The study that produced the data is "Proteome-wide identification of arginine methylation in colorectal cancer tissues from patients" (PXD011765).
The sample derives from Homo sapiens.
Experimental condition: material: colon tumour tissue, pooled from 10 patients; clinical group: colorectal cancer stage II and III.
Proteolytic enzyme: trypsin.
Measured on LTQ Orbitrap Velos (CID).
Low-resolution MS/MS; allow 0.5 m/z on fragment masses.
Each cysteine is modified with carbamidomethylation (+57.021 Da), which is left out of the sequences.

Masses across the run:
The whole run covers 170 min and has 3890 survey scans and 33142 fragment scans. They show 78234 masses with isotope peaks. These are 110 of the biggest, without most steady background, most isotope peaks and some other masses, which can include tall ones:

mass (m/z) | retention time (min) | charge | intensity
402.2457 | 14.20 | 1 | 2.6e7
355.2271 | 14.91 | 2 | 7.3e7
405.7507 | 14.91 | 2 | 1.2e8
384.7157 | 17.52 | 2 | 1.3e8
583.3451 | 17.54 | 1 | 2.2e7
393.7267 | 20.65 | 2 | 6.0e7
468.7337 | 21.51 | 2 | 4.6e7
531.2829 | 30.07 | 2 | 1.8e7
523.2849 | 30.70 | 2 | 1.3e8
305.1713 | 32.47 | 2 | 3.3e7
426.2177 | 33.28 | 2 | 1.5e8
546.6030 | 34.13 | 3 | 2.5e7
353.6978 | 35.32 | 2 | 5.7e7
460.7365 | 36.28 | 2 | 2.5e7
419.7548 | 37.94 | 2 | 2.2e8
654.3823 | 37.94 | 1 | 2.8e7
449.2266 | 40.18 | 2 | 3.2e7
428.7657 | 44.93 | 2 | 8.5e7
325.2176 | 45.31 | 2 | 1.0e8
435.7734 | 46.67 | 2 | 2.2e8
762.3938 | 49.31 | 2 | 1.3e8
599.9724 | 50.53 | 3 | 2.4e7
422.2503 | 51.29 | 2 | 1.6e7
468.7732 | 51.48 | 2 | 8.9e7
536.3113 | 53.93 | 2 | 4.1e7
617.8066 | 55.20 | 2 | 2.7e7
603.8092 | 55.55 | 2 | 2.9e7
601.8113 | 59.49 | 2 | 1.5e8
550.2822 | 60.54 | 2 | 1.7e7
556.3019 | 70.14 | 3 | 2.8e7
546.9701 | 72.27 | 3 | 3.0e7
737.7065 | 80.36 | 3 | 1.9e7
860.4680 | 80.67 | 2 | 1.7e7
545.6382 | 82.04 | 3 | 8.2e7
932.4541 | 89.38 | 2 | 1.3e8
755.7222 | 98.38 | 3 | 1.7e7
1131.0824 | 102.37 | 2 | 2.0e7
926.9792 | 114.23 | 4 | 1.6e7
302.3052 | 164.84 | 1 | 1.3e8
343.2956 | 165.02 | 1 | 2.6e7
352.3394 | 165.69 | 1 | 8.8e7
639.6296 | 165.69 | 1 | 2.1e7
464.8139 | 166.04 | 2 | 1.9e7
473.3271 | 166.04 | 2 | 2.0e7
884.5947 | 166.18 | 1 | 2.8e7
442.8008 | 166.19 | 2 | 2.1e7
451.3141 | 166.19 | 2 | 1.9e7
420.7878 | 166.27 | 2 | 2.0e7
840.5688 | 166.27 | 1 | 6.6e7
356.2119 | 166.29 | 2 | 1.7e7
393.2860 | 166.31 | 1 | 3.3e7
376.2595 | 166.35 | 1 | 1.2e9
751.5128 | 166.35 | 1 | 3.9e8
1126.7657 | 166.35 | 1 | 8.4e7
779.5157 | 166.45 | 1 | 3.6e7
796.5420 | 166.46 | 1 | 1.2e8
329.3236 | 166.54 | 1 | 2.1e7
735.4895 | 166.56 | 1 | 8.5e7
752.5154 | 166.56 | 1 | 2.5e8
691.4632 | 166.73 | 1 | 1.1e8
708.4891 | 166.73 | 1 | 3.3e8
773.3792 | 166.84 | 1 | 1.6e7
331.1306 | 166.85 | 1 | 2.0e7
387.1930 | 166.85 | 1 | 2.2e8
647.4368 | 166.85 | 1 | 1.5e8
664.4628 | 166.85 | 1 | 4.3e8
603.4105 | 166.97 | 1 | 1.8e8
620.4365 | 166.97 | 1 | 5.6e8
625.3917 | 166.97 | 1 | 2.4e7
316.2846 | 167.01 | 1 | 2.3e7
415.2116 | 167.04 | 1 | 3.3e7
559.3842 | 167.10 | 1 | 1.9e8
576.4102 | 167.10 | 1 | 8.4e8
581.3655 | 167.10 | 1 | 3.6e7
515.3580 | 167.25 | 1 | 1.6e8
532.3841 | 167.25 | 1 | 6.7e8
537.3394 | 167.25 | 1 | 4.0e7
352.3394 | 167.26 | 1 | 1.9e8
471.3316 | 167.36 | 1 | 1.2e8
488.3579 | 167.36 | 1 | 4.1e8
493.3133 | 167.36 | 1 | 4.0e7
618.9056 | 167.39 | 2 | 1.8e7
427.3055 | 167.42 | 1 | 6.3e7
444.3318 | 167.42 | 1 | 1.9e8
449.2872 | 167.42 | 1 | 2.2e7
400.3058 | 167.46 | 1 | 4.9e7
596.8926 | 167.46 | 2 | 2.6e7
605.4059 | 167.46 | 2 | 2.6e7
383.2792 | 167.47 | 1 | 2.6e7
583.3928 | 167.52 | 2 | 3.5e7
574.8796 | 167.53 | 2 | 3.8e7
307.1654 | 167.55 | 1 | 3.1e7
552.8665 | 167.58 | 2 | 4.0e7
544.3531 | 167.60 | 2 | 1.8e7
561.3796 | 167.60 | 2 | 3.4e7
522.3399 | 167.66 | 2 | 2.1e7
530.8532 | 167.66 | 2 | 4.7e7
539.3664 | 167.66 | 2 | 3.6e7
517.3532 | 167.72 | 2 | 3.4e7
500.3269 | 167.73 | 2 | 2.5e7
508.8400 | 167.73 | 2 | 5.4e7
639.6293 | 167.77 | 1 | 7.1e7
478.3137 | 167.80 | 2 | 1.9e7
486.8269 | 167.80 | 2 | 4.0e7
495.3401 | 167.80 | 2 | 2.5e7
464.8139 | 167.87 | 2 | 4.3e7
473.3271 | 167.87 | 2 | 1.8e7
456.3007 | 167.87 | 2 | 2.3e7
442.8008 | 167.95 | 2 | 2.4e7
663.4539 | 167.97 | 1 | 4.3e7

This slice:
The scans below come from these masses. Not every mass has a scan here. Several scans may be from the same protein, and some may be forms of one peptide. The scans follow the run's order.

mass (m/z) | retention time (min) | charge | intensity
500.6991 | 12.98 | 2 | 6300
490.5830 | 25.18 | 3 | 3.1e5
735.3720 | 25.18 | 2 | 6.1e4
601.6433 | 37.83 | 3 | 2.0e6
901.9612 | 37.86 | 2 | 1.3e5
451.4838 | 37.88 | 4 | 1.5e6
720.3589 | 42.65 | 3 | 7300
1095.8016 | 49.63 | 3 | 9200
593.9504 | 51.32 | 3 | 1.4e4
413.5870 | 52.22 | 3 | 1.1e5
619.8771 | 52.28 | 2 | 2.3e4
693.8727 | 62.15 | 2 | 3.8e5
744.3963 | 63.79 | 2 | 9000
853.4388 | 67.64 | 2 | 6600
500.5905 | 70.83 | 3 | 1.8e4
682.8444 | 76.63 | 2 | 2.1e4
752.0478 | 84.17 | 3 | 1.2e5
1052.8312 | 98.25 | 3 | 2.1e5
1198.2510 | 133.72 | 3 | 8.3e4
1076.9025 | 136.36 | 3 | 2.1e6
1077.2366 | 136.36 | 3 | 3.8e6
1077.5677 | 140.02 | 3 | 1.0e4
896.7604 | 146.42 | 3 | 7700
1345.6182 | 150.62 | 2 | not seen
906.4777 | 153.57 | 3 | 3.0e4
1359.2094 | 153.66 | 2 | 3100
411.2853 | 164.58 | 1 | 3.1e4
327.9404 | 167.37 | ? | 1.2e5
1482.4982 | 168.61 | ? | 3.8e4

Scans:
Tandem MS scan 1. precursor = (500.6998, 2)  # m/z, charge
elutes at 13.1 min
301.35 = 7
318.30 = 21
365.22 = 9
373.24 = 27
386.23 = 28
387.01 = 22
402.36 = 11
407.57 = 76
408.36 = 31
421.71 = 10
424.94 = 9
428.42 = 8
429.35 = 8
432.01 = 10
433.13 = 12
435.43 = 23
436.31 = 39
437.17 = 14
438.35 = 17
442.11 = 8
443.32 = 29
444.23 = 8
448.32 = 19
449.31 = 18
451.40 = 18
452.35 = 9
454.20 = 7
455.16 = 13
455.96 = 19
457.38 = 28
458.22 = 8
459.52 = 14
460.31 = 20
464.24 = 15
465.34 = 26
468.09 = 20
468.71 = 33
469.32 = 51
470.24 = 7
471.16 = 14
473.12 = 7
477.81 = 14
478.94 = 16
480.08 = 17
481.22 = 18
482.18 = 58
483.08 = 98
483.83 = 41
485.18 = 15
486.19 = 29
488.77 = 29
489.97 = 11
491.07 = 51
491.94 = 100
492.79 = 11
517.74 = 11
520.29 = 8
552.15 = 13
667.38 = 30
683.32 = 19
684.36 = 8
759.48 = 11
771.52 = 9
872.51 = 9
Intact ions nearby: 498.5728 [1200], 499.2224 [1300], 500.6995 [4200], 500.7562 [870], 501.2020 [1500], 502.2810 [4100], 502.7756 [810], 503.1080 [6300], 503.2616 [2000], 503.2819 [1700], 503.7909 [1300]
Leading candidate: DAM(+15.99)M(+15.99)AMNGK
Certainty: 98%
Peaks accounted for: p-H2O 2+ = 491.94, y7 2+ = 407.57, y6 = 667.38, y8 2+ = 443.32, y3 = 318.30, b6 = 683.32, b4 = 481.22, b5 = 552.15, y5 = 520.29, b6 iso1 = 684.36, y3-NH3 = 301.35

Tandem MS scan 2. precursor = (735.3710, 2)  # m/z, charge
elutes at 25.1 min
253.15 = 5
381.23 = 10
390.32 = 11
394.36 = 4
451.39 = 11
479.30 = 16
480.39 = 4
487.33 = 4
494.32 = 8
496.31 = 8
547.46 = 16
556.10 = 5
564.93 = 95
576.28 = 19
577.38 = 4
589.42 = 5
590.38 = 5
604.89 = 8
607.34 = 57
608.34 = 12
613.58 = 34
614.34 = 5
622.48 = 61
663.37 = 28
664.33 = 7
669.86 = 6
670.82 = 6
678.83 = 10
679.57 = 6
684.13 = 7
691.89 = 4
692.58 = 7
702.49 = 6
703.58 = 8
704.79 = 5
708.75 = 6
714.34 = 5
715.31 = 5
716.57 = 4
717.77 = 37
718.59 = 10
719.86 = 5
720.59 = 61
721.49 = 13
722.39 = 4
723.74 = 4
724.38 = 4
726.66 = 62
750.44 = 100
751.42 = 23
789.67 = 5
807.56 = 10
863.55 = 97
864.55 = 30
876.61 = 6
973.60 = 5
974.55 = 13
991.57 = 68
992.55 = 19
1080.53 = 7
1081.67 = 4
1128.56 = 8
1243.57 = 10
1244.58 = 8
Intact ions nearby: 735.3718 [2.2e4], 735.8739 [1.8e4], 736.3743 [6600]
Leading candidate: LIDHQISSGENTR
Certainty: 99%
Peaks accounted for: y7 = 750.44, y8 = 863.55, y10 2+ = 564.93, y9 = 991.57, p-H2O 2+ = 726.66, y11 2+ = 622.48, b6 = 720.59, b5 = 607.34, y11-H2O 2+ = 613.58, y8 iso1 = 864.55, y6 = 663.37, y7 iso1 = 751.42, y9 iso1 = 992.55, y5 = 576.28, b4 = 479.30, y9-NH3 = 974.55, b6 iso1 = 721.49, b5 iso1 = 608.34, y3 = 390.32, a4 = 451.39, y12 2+ = 678.83, b7 = 807.56, y11 = 1243.57, y11 iso1 = 1244.58, y9 2+ = 496.31, y10 = 1128.56, a6 = 692.58, y6 iso1 = 664.33, b10 = 1080.53, b8-H2O = 876.61, b6-H2O = 702.49, b5-H2O = 589.42, y9-H2O = 973.60, b4 iso1 = 480.39, y5 iso1 = 577.38, b10 iso1 = 1081.67

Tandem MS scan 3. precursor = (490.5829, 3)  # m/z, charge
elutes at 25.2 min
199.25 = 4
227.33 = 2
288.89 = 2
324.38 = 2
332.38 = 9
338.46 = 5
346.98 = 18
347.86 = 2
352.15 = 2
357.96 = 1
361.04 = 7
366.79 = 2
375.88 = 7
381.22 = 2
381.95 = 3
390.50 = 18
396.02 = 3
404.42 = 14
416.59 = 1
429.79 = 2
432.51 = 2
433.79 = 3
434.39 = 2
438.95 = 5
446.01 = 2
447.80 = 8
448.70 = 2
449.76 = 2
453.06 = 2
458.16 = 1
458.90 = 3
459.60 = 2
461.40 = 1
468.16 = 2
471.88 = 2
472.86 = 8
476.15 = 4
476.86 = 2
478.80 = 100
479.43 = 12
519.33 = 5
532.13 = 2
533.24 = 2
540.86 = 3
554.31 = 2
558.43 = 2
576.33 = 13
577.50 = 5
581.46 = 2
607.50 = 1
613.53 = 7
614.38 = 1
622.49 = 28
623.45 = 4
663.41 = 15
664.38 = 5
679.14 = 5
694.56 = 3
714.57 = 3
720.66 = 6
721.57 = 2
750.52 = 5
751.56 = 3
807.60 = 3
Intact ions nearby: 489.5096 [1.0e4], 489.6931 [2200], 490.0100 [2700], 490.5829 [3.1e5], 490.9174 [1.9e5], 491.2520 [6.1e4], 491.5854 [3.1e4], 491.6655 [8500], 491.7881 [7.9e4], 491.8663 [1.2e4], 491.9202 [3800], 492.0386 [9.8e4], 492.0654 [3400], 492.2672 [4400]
The same neutral mass as scan 2, at another charge and at about the same time. The peaks in common include that scan's b6, b7, y3, y5, y6, y7, y11 2+ and y12 2+.
Leading candidate: LIDHQISSGENTR
Certainty: 99%
Peaks accounted for: y11 2+ = 622.49, y3 = 390.50, y6 = 663.41, b7 2+ = 404.42, y5 = 576.33, b4 = 479.43, y6 2+ = 332.38, y7 2+ = 375.88, b6 = 720.66, y6 iso1 = 664.38, y7 = 750.52, y12 2+ = 679.14, y5 iso1 = 577.50, y4 = 519.33, a2 = 199.25, b10 2+ = 540.86, y7 iso1 = 751.56, b7 = 807.60, b6 iso1 = 721.57

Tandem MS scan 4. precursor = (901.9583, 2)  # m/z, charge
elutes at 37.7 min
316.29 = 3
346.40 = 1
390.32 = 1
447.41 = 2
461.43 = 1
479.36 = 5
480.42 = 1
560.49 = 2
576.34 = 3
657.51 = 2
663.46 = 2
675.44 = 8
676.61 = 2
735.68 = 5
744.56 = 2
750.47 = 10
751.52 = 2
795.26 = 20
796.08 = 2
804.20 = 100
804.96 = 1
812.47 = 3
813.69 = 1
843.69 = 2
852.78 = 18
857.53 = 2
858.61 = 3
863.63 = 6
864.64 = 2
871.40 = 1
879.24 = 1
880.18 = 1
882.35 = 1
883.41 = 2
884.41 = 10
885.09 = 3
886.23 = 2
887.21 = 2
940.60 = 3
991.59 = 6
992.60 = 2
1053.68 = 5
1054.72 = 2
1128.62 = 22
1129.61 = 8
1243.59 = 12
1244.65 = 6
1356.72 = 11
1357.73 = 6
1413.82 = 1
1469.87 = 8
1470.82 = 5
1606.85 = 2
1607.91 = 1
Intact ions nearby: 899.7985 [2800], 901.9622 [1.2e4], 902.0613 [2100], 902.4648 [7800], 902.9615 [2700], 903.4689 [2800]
Relative to scan 2, this peptide measures about 333.17 Da heavier. The peaks in common include scan 2's y3, y5, y6, y7, y8, y9, y10 and y11. Shifted by that mass: scan 2's b4 to 812.47 (b7 here), b5 to 940.60 (b8 here), b6 to 1053.68 (b9 here), b10 to 1413.82 (b13 here).
Leading candidate: VPHLIDHQISSGENTR
Certainty: 99%
Peaks accounted for: y14 2+ = 804.20, y10 = 1128.62, y14-H2O 2+ = 795.26, y15 2+ = 852.78, y11 = 1243.59, y12 = 1356.72, y7 = 750.47, y10 iso1 = 1129.61, y13 = 1469.87, b6 = 675.44, y12 iso1 = 1357.73, y11 iso1 = 1244.65, y9 = 991.59, y8 = 863.63, y13 2+ = 735.68, y13 iso1 = 1470.82, b9 = 1053.68, b3-H2O = 316.29, b8 = 940.60, b7 = 812.47, y5 = 576.34, b5 = 560.49, y14 = 1606.85, y6 = 663.46, b6-H2O = 657.51, y8 iso1 = 864.64, y9 iso1 = 992.60, b9 iso1 = 1054.72, b6 iso1 = 676.61, y7 iso1 = 751.52, y14 iso1 = 1607.91, y3 = 390.32, b13 = 1413.82

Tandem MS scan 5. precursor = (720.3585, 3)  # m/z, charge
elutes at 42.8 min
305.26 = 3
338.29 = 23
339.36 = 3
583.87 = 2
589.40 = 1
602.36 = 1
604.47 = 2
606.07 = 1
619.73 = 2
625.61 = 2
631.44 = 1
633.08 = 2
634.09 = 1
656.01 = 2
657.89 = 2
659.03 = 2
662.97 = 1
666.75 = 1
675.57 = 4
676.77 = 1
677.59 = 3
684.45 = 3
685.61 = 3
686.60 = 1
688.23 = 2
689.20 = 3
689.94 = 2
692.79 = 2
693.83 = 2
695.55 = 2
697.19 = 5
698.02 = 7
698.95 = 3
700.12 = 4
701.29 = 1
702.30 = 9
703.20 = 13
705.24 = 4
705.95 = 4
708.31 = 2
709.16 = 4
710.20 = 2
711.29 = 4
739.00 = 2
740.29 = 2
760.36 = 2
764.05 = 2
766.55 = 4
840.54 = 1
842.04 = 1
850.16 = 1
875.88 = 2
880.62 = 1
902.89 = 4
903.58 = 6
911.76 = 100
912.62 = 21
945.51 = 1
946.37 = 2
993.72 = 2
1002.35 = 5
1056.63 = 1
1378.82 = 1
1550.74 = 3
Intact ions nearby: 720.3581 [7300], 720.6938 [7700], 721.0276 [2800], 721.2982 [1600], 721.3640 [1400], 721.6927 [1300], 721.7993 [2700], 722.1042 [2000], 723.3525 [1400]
Leading candidate: RIPLGNDNIQQEGDRDYR
Certainty: 99%
Peaks accounted for: b16 2+ = 911.76, y2 = 338.29, y17 2+ = 1002.35, b7 = 766.55, y4 2+ = 305.26, b14 = 1550.74, b11 2+ = 625.61, b12 2+ = 689.94, b12 = 1378.82

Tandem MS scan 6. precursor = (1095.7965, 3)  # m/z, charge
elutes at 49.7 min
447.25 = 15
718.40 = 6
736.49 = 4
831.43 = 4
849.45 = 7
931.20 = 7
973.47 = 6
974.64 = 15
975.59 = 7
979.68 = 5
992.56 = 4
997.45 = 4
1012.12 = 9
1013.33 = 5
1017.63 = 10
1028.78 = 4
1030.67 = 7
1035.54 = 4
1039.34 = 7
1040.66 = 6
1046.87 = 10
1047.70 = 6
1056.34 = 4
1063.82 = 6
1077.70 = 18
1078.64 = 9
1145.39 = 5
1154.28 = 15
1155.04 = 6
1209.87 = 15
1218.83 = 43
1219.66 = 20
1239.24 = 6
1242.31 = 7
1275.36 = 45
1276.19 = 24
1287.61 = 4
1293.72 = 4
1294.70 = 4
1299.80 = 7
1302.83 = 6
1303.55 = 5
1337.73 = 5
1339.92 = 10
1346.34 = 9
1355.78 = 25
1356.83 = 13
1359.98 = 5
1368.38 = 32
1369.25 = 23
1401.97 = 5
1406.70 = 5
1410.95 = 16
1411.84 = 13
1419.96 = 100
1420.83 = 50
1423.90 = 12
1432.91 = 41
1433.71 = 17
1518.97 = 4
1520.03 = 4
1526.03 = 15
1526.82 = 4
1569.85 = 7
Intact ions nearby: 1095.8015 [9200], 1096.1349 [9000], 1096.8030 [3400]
Leading candidate: FSGEEGEIEDDESGTEN(+0.98)REEKDNIQPTTE
Certainty: 45%
Alternative assignments: FSGEEGEIEDDESGTENREEKDN(+0.98)IQPTTE (30%); FSGEEGEIEDDESGTENREEKDNIQ(+0.98)PTTE (15%)
Too few site-determining ions to place the modification firmly.
Peaks accounted for (best match): b25 2+ = 1419.96, y22 2+ = 1275.36, y21 2+ = 1218.83, y25 2+ = 1432.91, y24 2+ = 1368.38, b25-H2O 2+ = 1410.95, y27 2+ = 1526.03, y4 = 447.25, y20 2+ = 1154.28, y28 3+ or b28 3+ = 1046.87, y23 2+ = 1339.92, b8 = 849.45, b23 2+ = 1299.80, b7-H2O = 718.40, y11 = 1303.55, b8-H2O = 831.43, b19 2+ = 1056.34

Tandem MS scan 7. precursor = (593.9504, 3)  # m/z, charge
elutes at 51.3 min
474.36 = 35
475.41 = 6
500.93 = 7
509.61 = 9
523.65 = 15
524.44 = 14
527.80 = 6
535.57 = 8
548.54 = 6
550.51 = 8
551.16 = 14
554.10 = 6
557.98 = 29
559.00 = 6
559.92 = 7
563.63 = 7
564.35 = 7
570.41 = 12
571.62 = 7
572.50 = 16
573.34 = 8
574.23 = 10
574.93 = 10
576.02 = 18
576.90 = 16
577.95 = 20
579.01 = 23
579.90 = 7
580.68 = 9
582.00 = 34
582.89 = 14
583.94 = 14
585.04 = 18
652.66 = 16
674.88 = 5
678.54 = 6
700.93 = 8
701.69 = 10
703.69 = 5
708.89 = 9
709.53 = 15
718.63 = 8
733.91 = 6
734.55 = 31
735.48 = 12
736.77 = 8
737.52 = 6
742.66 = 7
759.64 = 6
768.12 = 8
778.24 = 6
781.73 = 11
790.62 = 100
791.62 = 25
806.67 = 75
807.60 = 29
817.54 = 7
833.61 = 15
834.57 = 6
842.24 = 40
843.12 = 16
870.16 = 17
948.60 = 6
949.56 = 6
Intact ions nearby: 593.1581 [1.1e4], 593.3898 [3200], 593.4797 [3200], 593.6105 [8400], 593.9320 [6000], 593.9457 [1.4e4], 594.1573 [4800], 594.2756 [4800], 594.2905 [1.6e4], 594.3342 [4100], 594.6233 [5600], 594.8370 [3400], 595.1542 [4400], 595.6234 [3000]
Leading candidate: PAGAKCCSDVFNQVVK
Certainty: 90%
Peaks accounted for: y14 2+ = 806.67, y15 2+ = 842.24, b9 2+ = 474.36, y6 = 734.55, b13-H2O 2+ = 709.53, y7 = 833.61, y6 iso1 = 735.48, y5-NH3 = 570.41, b13 2+ = 718.63, b14 2+ = 768.12, y12 2+ = 742.66, b15 2+ = 817.54, y8 = 948.60, y11 2+ = 678.54, y7 iso1 = 834.57

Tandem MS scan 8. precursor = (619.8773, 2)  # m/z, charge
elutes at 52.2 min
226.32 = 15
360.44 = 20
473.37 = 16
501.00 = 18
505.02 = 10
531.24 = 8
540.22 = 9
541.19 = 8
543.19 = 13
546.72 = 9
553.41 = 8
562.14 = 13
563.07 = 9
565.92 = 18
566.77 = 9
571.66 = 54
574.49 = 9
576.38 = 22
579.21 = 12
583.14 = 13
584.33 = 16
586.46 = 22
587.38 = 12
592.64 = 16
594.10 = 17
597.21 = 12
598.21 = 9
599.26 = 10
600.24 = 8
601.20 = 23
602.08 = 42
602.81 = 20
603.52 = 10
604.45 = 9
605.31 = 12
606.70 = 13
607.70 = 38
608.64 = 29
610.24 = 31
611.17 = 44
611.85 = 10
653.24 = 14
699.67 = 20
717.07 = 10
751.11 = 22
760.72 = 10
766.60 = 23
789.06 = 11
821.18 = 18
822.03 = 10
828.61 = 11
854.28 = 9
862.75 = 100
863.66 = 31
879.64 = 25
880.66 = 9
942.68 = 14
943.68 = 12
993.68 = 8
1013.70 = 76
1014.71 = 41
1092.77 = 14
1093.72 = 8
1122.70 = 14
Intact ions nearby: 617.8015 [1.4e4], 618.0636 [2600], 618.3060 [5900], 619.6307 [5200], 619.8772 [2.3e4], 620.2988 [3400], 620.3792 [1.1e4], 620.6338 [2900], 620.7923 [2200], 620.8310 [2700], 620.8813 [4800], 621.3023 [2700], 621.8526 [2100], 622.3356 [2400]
Leading candidate: PKANELLINVK
Certainty: 99%
Peaks accounted for: y9 = 1013.70, y10 2+ = 571.66, p-H2O 2+ = 611.17, y9 iso1 = 1014.71, b8 = 879.64, b7 = 766.60, y5 = 586.46, y3 = 360.44, y6 = 699.67, y4 = 473.37, b2 = 226.32, y8 = 942.68, b10 = 1092.77, y7 = 828.61, b8 iso1 = 880.66, b9 = 993.68, b10 iso1 = 1093.72

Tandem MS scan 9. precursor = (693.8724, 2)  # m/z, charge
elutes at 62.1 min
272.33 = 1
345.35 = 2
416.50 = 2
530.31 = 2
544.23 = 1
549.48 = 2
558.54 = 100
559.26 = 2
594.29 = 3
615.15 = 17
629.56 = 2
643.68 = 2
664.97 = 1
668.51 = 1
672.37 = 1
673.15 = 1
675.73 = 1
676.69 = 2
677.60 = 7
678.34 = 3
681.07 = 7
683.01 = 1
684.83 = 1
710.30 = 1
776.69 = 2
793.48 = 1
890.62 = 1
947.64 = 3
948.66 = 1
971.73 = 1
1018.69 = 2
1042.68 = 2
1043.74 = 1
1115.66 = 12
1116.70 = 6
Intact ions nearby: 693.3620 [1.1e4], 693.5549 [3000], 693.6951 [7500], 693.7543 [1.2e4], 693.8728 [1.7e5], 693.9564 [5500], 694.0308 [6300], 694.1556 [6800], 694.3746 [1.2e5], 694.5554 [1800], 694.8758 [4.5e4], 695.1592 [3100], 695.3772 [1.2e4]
Leading candidate: SALPAGNVFNAPTK
Certainty: 99%
Peaks accounted for: y11 2+ = 558.54, y12 2+ = 615.15, y11 = 1115.66, y6 = 677.60, y11 iso1 = 1116.70, y9 = 947.64, b7-NH3 = 594.29, y10 = 1018.69, y3 = 345.35, b11 = 1042.68, b11 iso1 = 1043.74, y9 iso1 = 948.66

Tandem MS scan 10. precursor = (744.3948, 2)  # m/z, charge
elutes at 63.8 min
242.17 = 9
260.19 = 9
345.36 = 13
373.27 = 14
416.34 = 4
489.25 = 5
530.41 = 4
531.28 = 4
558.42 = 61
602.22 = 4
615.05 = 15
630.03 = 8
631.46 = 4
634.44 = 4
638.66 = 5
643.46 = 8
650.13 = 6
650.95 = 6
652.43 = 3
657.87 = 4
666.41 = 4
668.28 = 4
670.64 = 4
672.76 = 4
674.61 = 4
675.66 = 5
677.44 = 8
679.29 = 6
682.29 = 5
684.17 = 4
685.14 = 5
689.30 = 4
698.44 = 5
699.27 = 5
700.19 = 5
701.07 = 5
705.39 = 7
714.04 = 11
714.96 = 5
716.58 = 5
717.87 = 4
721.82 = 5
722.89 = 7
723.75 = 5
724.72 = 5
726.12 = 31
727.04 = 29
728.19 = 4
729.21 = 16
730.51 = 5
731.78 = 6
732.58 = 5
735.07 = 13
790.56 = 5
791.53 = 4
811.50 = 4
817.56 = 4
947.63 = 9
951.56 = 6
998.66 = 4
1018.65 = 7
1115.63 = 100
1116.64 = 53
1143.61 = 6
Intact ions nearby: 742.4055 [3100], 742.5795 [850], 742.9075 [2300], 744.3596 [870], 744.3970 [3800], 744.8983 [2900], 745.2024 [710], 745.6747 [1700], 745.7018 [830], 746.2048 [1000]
Against scan 9, this peptide measures about 101.04 Da heavier. The peaks in common include that scan's y3, y6, y9, y10, y11, y11 2+ and y12 2+. Shifted by that mass: that scan's b11 to 1143.61 (b12 here).
Leading candidate: TSALPAGNVFNAPTK
Certainty: 98%
Peaks accounted for: y11 = 1115.63, y11 2+ = 558.42, y11 iso1 = 1116.64, y12 2+ = 615.05, b4 = 373.27, y3 = 345.36, b3 = 260.19, y9 = 947.63, b3-H2O = 242.17, y6 = 677.44, y10 = 1018.65, b12 = 1143.61, y5 = 530.41, b9 = 811.50, y4 = 416.34

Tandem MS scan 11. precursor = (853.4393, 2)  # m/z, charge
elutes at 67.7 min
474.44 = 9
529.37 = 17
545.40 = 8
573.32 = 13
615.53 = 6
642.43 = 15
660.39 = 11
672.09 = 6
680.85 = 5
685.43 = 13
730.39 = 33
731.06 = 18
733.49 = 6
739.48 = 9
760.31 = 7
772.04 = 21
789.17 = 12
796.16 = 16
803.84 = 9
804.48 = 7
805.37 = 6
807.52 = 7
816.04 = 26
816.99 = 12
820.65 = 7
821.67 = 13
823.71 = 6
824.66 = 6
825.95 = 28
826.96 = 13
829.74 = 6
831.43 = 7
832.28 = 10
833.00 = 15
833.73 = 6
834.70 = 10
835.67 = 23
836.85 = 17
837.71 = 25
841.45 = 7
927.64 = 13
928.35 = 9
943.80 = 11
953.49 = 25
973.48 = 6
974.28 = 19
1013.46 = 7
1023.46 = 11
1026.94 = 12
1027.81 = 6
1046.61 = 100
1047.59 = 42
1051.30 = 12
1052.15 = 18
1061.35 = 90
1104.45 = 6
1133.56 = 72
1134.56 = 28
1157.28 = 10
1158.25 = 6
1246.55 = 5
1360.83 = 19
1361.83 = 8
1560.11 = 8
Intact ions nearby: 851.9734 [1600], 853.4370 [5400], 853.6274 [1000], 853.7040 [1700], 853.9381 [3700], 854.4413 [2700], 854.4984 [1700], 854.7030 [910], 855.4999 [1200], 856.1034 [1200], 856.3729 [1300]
Leading candidate: VFVGGLSPDTSEEQIK
Certainty: 99%
Peaks accounted for: y9 = 1046.61, y10 = 1133.56, y9 iso1 = 1047.59, y14 2+ = 730.39, y10 iso1 = 1134.56, y13 = 1360.83, b7-H2O = 642.43, b6 = 573.32, b7 = 660.39, y7 = 834.70, b8-H2O = 739.48, y13 iso1 = 1361.83, a6 = 545.40, b10 = 973.48, y6 = 733.49, y13 2+ = 680.85, y11 = 1246.55

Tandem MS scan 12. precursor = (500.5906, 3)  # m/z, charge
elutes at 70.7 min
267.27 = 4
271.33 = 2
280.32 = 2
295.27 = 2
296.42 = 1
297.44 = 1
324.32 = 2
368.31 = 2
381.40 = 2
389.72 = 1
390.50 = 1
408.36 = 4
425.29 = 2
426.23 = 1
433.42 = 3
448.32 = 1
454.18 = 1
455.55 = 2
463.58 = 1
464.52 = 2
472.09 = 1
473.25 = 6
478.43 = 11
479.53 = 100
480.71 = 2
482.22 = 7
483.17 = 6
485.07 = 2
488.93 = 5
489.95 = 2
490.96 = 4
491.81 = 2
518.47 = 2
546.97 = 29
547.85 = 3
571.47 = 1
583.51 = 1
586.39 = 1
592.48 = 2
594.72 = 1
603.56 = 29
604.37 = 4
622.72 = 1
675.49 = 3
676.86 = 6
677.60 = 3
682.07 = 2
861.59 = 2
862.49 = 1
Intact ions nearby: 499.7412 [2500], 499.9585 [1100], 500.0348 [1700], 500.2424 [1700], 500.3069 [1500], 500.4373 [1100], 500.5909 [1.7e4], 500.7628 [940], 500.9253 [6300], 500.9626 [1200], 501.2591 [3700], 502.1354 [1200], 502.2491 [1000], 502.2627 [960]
Leading candidate: M(+15.99)FIGGLSWDTSK(+14.02)K
Certainty: 55%
Alternative assignments: M(+15.99)FIGGLSWD(+14.02)TSKK (25%)
Too few site-determining ions to place the modification firmly.
Peaks accounted for (best match): y10 2+ = 546.97, y11 2+ = 603.56, a2 = 267.27, b3 = 408.36, y7 2+ = 433.42, b2 = 295.27, y9 2+ = 518.47, y5 = 592.48

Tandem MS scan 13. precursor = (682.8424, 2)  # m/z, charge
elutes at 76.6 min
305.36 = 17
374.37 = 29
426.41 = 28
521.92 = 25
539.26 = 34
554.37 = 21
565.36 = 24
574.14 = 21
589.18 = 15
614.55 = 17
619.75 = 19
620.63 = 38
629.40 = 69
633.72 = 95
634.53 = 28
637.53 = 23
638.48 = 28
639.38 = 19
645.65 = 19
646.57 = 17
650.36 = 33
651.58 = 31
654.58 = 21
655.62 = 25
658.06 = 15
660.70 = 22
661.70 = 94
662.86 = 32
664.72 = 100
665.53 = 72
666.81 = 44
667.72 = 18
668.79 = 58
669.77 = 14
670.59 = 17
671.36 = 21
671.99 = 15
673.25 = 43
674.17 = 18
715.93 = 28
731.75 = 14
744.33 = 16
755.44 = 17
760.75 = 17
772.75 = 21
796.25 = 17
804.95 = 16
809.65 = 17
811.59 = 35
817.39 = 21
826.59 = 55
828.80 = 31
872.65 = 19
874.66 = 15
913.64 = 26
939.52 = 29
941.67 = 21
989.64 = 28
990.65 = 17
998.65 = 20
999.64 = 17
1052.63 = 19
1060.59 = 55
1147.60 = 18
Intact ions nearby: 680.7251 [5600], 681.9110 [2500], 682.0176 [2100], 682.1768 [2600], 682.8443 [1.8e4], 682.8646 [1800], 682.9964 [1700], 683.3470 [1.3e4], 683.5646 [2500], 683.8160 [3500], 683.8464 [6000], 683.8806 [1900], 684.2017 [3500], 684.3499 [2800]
Leading candidate: AAGLLGANSASFSQA
Certainty: 99%
Peaks accounted for: b10 = 826.59, b12 = 1060.59, y8 = 811.59, y5 = 539.26, y10 = 939.52, b5 = 426.41, b11 = 913.64, b7 = 554.37, y11 = 1052.63, b13 = 1147.60, b9 = 755.44, y3 = 305.36

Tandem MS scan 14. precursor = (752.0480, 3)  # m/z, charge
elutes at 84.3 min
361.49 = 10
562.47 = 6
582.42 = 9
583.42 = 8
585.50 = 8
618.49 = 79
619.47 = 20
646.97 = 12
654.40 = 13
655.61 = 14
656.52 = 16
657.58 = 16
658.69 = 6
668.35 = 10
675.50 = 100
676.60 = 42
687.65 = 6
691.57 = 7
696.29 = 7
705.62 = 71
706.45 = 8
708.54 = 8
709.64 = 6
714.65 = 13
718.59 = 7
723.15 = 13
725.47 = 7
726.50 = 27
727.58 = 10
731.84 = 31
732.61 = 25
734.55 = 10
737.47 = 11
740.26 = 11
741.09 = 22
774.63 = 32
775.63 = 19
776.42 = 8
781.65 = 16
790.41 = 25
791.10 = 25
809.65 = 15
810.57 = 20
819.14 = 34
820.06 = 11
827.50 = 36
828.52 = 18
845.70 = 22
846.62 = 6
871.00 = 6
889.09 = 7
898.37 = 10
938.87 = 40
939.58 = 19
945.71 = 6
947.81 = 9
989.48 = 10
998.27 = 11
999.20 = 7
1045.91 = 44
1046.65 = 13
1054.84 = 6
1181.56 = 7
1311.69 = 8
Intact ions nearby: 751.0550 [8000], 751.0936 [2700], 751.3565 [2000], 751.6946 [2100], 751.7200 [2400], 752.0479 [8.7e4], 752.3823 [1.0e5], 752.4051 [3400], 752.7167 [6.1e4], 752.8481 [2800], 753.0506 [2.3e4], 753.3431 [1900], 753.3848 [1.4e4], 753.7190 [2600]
Leading candidate: EMTAKGSTGMEILLSTLENTK
Certainty: 90%
Peaks accounted for: b13 2+ = 675.50, b6 = 618.49, y6 = 705.62, b20-H2O 2+ = 1045.91, y15 2+ = 819.14, y7-H2O = 774.63, b14 2+ = 731.84, b6 iso1 = 619.47, y7-H2O iso1 = 775.63, b14-H2O 2+ = 723.15, y6 iso1 = 706.45, b11 2+ = 562.47

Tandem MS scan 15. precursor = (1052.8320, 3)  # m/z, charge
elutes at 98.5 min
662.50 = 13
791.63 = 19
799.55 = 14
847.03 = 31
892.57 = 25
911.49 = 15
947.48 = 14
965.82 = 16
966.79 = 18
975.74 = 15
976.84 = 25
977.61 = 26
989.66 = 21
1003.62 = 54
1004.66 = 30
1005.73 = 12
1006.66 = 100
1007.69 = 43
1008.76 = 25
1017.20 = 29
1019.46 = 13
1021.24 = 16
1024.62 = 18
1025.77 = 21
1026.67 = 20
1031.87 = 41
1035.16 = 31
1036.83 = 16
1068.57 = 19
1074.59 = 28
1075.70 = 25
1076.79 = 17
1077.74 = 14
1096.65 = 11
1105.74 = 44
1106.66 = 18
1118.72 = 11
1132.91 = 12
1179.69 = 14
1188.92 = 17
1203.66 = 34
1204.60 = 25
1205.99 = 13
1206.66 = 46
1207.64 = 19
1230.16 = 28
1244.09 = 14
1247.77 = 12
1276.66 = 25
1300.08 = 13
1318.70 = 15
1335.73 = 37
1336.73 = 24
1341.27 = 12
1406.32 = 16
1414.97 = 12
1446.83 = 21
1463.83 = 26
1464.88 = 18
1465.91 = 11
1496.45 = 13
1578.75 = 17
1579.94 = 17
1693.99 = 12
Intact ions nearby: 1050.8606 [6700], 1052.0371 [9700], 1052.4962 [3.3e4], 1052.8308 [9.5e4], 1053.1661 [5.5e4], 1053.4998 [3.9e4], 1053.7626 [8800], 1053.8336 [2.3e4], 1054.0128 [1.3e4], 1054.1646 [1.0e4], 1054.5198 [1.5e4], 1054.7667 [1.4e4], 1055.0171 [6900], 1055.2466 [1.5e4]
Leading candidate: VKVDDLEGFAEGGM(+15.99)IDQETVNTEWETVK at M+1
Certainty: 75%
Peaks accounted for: y8 = 1006.66, b9 = 1003.62, y10 = 1206.66, y9 = 1105.74, y8 iso1 = 1007.69, y11 = 1335.73, b11 = 1203.66, b9 iso1 = 1004.66, b19-H2O 2+ = 1017.20, b10 = 1074.59, y12 = 1463.83, y7 = 892.57, b11 iso1 = 1204.60, y11 iso1 = 1336.73, y6 = 791.63, y10 iso1 = 1207.64, y9 iso1 = 1106.66, y13 = 1578.75, y13 iso1 = 1579.94, y25-H2O 2+ = 1406.32, b18 2+ = 975.74, y11-NH3 = 1318.70, b7 = 799.55, b27-H2O 2+ = 1496.45, y5 = 662.50, y23 2+ = 1300.08, b23 2+ = 1247.77, b21 2+ = 1132.91

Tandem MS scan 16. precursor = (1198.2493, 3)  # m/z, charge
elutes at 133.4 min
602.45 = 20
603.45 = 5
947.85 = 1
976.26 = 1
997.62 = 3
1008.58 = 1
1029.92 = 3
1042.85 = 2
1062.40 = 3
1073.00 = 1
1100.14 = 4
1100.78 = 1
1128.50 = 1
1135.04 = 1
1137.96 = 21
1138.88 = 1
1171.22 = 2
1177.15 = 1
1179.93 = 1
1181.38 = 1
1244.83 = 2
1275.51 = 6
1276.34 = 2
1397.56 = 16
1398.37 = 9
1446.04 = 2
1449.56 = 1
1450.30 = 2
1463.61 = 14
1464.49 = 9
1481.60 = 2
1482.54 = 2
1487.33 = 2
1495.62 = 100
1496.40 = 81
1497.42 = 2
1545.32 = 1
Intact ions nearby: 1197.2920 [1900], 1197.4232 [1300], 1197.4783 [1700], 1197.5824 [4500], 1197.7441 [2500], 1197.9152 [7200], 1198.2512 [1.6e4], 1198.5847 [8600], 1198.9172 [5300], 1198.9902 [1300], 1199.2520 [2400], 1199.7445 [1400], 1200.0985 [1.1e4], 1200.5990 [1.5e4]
Leading candidate: FNVGEDCPVFDGLFEFCQLSTGGSVAGAVKLNR at M+2
Certainty: 60%
Peaks accounted for: b19 2+ = 1137.96, b28 2+ = 1481.60

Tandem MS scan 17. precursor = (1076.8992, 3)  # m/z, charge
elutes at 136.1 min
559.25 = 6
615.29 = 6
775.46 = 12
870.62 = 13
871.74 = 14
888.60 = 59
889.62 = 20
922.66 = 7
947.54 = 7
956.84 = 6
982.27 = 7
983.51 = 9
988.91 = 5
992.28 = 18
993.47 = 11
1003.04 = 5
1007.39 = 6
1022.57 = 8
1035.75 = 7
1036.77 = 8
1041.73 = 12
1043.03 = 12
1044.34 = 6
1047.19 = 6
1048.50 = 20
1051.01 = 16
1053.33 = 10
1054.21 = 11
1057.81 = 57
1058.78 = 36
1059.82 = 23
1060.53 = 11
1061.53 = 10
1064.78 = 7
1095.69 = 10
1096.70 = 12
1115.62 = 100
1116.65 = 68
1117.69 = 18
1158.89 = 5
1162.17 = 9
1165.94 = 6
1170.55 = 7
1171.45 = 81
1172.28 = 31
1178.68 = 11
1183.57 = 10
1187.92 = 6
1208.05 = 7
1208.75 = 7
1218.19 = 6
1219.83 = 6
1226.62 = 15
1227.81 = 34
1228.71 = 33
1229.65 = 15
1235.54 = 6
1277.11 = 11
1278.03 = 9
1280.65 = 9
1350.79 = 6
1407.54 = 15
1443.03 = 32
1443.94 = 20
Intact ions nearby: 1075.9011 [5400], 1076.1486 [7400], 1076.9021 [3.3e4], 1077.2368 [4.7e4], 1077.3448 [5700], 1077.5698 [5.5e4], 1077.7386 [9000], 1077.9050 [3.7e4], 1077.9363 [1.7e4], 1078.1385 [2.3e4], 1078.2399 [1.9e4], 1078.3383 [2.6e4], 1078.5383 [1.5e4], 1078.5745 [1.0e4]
Leading candidate: DVGFGSLVIPGGSVASNLATSALPAGNVFNAPTK
Certainty: 60%
Peaks accounted for: y11 = 1115.62, y25 2+ = 1171.45, y11 iso1 = 1116.65, b9 = 888.60, b23 2+ = 1057.81, y26 2+ = 1227.81, y12 = 1228.71, b31 2+ = 1443.03, b9 iso1 = 889.62, b22-H2O 2+ = 992.28, b30 2+ = 1407.54, y12 iso1 = 1229.65, b19 2+ = 871.74, b9-H2O = 870.62, b8 = 775.46, y27 2+ or b28 2+ = 1277.11, y9 = 947.54, b27-H2O 2+ = 1218.19

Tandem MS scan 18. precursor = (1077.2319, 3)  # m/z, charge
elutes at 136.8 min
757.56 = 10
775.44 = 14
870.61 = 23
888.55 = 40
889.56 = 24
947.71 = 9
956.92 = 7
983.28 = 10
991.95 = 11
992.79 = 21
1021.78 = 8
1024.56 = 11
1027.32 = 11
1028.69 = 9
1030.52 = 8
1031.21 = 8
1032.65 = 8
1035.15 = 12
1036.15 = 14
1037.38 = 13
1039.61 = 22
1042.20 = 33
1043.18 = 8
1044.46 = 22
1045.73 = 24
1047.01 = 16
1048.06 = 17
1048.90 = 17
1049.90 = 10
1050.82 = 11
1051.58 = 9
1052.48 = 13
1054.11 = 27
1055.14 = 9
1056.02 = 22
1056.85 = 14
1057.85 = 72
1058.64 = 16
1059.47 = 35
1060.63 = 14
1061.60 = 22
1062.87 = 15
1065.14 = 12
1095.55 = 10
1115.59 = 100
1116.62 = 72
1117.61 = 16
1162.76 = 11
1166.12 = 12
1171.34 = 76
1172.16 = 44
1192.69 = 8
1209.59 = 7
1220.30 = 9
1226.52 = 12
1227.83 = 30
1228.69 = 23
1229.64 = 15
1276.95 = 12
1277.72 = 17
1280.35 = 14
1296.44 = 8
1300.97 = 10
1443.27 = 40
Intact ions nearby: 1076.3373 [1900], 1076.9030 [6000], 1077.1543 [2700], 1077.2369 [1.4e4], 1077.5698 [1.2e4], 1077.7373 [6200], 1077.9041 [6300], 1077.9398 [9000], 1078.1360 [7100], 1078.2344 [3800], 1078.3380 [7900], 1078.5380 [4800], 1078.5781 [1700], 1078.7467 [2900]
Leading candidate: DVGFGSLVIPGGSVASN(+0.98)LATSALPAGNVFNAPTK
Certainty: 15%
Alternative assignments: DVGFGSLVIPGGSVASNLATSALPAGN(+0.98)VFNAPTK (5%); DVGFGSLVIPGGSVASNLATSALPAGNVFN(+0.98)APTK (5%)
Too few site-determining ions to place the modification firmly.
Peaks accounted for (best match): y11 = 1115.59, y11 iso1 = 1116.62, b31 2+ = 1443.27, b9 = 888.55, b27 2+ = 1227.83, b9 iso1 = 889.56, b8 = 775.44, b11-H2O = 1024.56, b21-H2O 2+ = 956.92

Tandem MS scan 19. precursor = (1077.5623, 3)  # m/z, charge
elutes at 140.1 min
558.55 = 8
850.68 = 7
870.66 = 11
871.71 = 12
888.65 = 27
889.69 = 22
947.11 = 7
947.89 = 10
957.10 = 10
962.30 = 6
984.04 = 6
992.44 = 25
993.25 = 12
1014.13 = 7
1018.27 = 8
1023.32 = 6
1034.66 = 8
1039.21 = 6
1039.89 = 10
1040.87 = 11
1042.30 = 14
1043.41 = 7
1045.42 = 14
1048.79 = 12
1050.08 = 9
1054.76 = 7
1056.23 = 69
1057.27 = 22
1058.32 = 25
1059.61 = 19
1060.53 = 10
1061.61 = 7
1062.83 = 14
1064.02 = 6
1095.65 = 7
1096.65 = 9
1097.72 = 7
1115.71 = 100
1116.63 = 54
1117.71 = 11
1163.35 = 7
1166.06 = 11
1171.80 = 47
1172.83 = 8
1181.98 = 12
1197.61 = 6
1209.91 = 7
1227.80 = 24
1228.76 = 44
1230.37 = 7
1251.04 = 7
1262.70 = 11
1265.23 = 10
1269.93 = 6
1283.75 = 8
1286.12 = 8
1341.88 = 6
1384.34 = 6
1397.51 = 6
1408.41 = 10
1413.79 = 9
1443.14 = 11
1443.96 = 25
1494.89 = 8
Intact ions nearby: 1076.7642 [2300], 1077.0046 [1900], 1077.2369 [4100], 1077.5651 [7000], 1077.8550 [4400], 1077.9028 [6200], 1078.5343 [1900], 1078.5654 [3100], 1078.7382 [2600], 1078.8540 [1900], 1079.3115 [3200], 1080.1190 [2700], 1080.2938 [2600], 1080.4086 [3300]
Leading candidate: DVGFGSLVIPGGSVASN(+0.98)LATSALPAGNVFNAPTK at M+1
Certainty: 40%
Peaks accounted for: y11 = 1115.71, y11 iso1 = 1116.63, y25 2+ = 1171.80, y12 = 1228.76, b9 = 888.65, b23 2+ = 1058.32, b27 2+ = 1227.80, b9-H2O = 870.66, b21-H2O 2+ = 957.10, y11 2+ = 558.55, y30-H2O 2+ = 1397.51, b29-H2O 2+ = 1341.88

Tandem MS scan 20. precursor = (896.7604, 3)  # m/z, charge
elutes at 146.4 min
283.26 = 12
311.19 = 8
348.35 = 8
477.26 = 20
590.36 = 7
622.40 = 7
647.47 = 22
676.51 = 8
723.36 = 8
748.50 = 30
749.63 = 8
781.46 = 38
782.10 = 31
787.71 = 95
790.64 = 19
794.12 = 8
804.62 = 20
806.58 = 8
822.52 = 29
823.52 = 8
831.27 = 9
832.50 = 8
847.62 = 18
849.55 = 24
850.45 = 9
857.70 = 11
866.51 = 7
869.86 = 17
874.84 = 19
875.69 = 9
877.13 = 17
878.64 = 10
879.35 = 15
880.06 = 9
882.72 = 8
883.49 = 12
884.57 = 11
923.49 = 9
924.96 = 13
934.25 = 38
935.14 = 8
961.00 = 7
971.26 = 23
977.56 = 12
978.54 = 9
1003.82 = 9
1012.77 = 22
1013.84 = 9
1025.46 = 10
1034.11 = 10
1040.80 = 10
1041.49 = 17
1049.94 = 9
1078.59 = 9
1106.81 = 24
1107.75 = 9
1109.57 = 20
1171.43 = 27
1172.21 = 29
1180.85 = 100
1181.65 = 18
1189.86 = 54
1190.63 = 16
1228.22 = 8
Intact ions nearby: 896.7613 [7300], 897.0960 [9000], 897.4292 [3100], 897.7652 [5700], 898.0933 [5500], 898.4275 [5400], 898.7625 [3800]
Leading candidate: YFPDVTVTWEVDGTTQTTGIENSK
Certainty: 99%
Peaks accounted for: y22-H2O 2+ = 1180.85, y22 2+ = 1189.86, y17 2+ = 934.25, y7 = 748.50, b7 = 822.52, b21 2+ = 1171.43, b20 2+ = 1106.81, y8 = 849.55, b17 2+ = 971.26, y6 = 647.47, b18-H2O 2+ = 1012.77, y4 = 477.26, b9 = 1109.57, y15 2+ = 790.64, b15-H2O 2+ = 847.62, y9 = 977.56, a2 = 283.26, y16 2+ = 883.49, y19 2+ = 1034.11, y8 iso1 = 850.45, y9 iso1 = 978.54, b8 = 923.49, y10 = 1078.59, b22 2+ = 1228.22, y13 2+ = 676.51, b7 iso1 = 823.52, b6 = 723.36, y7 iso1 = 749.63, b2 = 311.19, y3 = 348.35, b5 = 622.40

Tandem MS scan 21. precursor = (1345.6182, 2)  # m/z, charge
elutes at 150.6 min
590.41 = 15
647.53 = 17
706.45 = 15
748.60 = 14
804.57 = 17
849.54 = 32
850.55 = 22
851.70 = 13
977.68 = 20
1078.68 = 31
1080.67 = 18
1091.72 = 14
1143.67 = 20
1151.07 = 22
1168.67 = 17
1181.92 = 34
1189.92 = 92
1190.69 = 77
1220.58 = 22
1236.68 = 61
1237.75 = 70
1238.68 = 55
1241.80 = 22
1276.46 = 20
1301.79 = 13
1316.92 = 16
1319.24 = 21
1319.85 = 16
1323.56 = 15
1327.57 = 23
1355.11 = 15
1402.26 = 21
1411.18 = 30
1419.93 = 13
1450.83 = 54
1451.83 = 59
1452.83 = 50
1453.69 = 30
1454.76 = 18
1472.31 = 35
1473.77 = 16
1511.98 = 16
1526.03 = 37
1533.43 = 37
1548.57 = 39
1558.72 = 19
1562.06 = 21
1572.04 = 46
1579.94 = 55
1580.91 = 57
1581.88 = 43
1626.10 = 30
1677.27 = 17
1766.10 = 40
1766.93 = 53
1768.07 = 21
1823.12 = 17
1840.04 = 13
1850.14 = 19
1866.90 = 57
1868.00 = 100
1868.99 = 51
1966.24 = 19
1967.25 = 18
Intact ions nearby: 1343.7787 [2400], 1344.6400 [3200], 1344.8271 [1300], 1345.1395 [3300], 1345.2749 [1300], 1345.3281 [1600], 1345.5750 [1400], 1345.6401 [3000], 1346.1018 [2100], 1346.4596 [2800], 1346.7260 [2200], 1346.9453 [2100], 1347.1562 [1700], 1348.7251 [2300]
Leading candidate: YFPDVTVTWEVDGTTQ(+0.98)TTGIENSK at M+1
Certainty: 60%
Alternative assignments: YFPDVTVTWEVDGTTQTTGIEN(+0.98)SK at M+1 (25%)
Peaks accounted for (best match): y17 = 1868.00, y12 = 1237.75, y14 = 1451.83, y16 = 1766.93, y17 iso1 = 1868.99, y8 = 849.54, y8 iso1 = 850.55, y16 iso1 = 1768.07, b7-H2O = 804.57, y6 = 647.53, b11-H2O = 1319.85, y5 = 590.41, b6-NH3 = 706.45, b9-H2O = 1091.72, y7 = 748.60

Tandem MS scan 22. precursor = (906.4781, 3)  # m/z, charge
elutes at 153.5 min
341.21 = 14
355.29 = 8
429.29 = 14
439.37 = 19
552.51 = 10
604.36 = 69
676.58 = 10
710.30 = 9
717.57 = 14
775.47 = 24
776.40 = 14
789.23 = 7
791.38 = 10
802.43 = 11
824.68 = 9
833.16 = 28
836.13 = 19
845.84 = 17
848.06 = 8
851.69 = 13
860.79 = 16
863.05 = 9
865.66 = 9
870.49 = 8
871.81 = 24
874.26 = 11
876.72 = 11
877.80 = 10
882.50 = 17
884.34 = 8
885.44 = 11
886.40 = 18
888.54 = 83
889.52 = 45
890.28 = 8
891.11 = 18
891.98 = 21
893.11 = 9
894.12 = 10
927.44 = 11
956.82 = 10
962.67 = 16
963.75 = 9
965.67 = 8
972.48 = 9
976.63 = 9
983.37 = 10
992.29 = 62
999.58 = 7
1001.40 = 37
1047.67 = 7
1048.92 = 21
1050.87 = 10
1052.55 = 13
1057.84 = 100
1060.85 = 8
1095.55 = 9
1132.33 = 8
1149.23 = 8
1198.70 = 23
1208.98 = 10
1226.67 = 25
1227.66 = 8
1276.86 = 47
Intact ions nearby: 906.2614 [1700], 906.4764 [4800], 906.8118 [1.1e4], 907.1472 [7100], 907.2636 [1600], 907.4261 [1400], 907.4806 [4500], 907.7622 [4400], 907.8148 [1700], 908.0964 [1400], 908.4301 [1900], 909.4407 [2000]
Leading candidate: DVGFGSLVIPGGSVASNLATSALPAGNVF
Certainty: 90%
Peaks accounted for: b23 2+ = 1057.84, b9 = 888.54, y6 = 604.36, b22-H2O 2+ = 992.29, b28 2+ = 1276.86, b9 iso1 = 889.52, b22 2+ = 1001.40, b19 2+ = 871.81, b8 = 775.47, b18 2+ = 836.13, y7 = 717.57, b8 iso1 = 776.40, y10 = 976.63, b9-H2O = 870.49, b21 2+ = 965.67, y11 = 1047.67

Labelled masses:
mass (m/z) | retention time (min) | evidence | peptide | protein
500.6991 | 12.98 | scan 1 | DAM(+15.99)M(+15.99)AMNGK | CIRBP
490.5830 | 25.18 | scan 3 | LIDHQISSGENTR | SCAF8
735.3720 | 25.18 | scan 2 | LIDHQISSGENTR | SCAF8
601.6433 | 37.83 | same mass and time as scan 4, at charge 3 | VPHLIDHQISSGENTR | SCAF8
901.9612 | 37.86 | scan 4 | VPHLIDHQISSGENTR | SCAF8
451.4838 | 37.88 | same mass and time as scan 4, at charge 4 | VPHLIDHQISSGENTR | SCAF8
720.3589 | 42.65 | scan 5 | RIPLGNDNIQQEGDRDYR | SCAF8
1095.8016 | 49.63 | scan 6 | FSGEEGEIEDDESGTEN(+0.98)REEKDNIQPTTE (site uncertain) | THRAP3
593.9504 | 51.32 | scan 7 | PAGAKCCSDVFNQVVK | ADH1 of Saccharomyces cerevisiae, a contaminant
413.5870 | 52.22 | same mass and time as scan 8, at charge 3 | PKANELLINVK | ADH1 of Saccharomyces cerevisiae, a contaminant
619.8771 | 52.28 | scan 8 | PKANELLINVK | ADH1 of Saccharomyces cerevisiae, a contaminant
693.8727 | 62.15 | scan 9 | SALPAGNVFNAPTK | SCAF8
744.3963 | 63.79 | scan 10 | TSALPAGNVFNAPTK | SCAF8
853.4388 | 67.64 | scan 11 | VFVGGLSPDTSEEQIK | HNRNPDL
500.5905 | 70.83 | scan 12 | M(+15.99)FIGGLSWDTSK(+14.02)K (site uncertain) | HNRNPDL
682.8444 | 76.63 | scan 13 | AAGLLGANSASFSQA | DERPC
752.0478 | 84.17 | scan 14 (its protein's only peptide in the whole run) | EMTAKGSTGMEILLSTLENTK | AGTPBP1 (rests on one peptide)
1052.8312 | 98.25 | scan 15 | VKVDDLEGFAEGGM(+15.99)IDQETVNTEWETVK at M+1 (uncertain) | SCAF8, if the peptide is right
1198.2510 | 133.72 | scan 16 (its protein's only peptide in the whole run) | FNVGEDCPVFDGLFEFCQLSTGGSVAGAVKLNR at M+2 (uncertain) | HDAC2, if the peptide is right (rests on one peptide)
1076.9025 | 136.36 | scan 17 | DVGFGSLVIPGGSVASNLATSALPAGNVFNAPTK (uncertain) | SCAF8, if the peptide is right
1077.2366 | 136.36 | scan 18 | DVGFGSLVIPGGSVASN(+0.98)LATSALPAGNVFNAPTK (only a guess) | SCAF8, if the peptide is right
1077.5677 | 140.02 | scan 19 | DVGFGSLVIPGGSVASN(+0.98)LATSALPAGNVFNAPTK at M+1 (only a guess) | SCAF8, if the peptide is right
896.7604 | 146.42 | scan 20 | YFPDVTVTWEVDGTTQTTGIENSK | -
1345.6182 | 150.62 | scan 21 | YFPDVTVTWEVDGTTQ(+0.98)TTGIENSK at M+1 (uncertain) | -
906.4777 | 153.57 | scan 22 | DVGFGSLVIPGGSVASNLATSALPAGNVF | SCAF8
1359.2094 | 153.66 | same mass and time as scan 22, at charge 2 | DVGFGSLVIPGGSVASNLATSALPAGNVF | SCAF8
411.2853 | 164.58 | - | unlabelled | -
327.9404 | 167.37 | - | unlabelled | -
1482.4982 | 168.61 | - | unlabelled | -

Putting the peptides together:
- Scans 2, 3, 4, 5, 9, 10 and 22: 6 peptides of SR-related and CTD-associated factor 8 (SCAF8, Q9UPN6). These scans cover residues 729-762, 770-785 and 1000-1017 of its 1271 residues. Scans 15, 17, 18 and 19 may belong here too.
- Scans 7 and 8: 2 peptides of Alcohol dehydrogenase 1 (ADH1, P00330, Saccharomyces cerevisiae), a common contaminant. These scans cover residues 29-39 and 272-287 of its 348 residues.
- Scans 11 and 12: 2 peptides of Heterogeneous nuclear ribonucleoprotein D-like (HNRNPDL, O14979). These scans cover residues 150-162 and 235-250 of its 420 residues.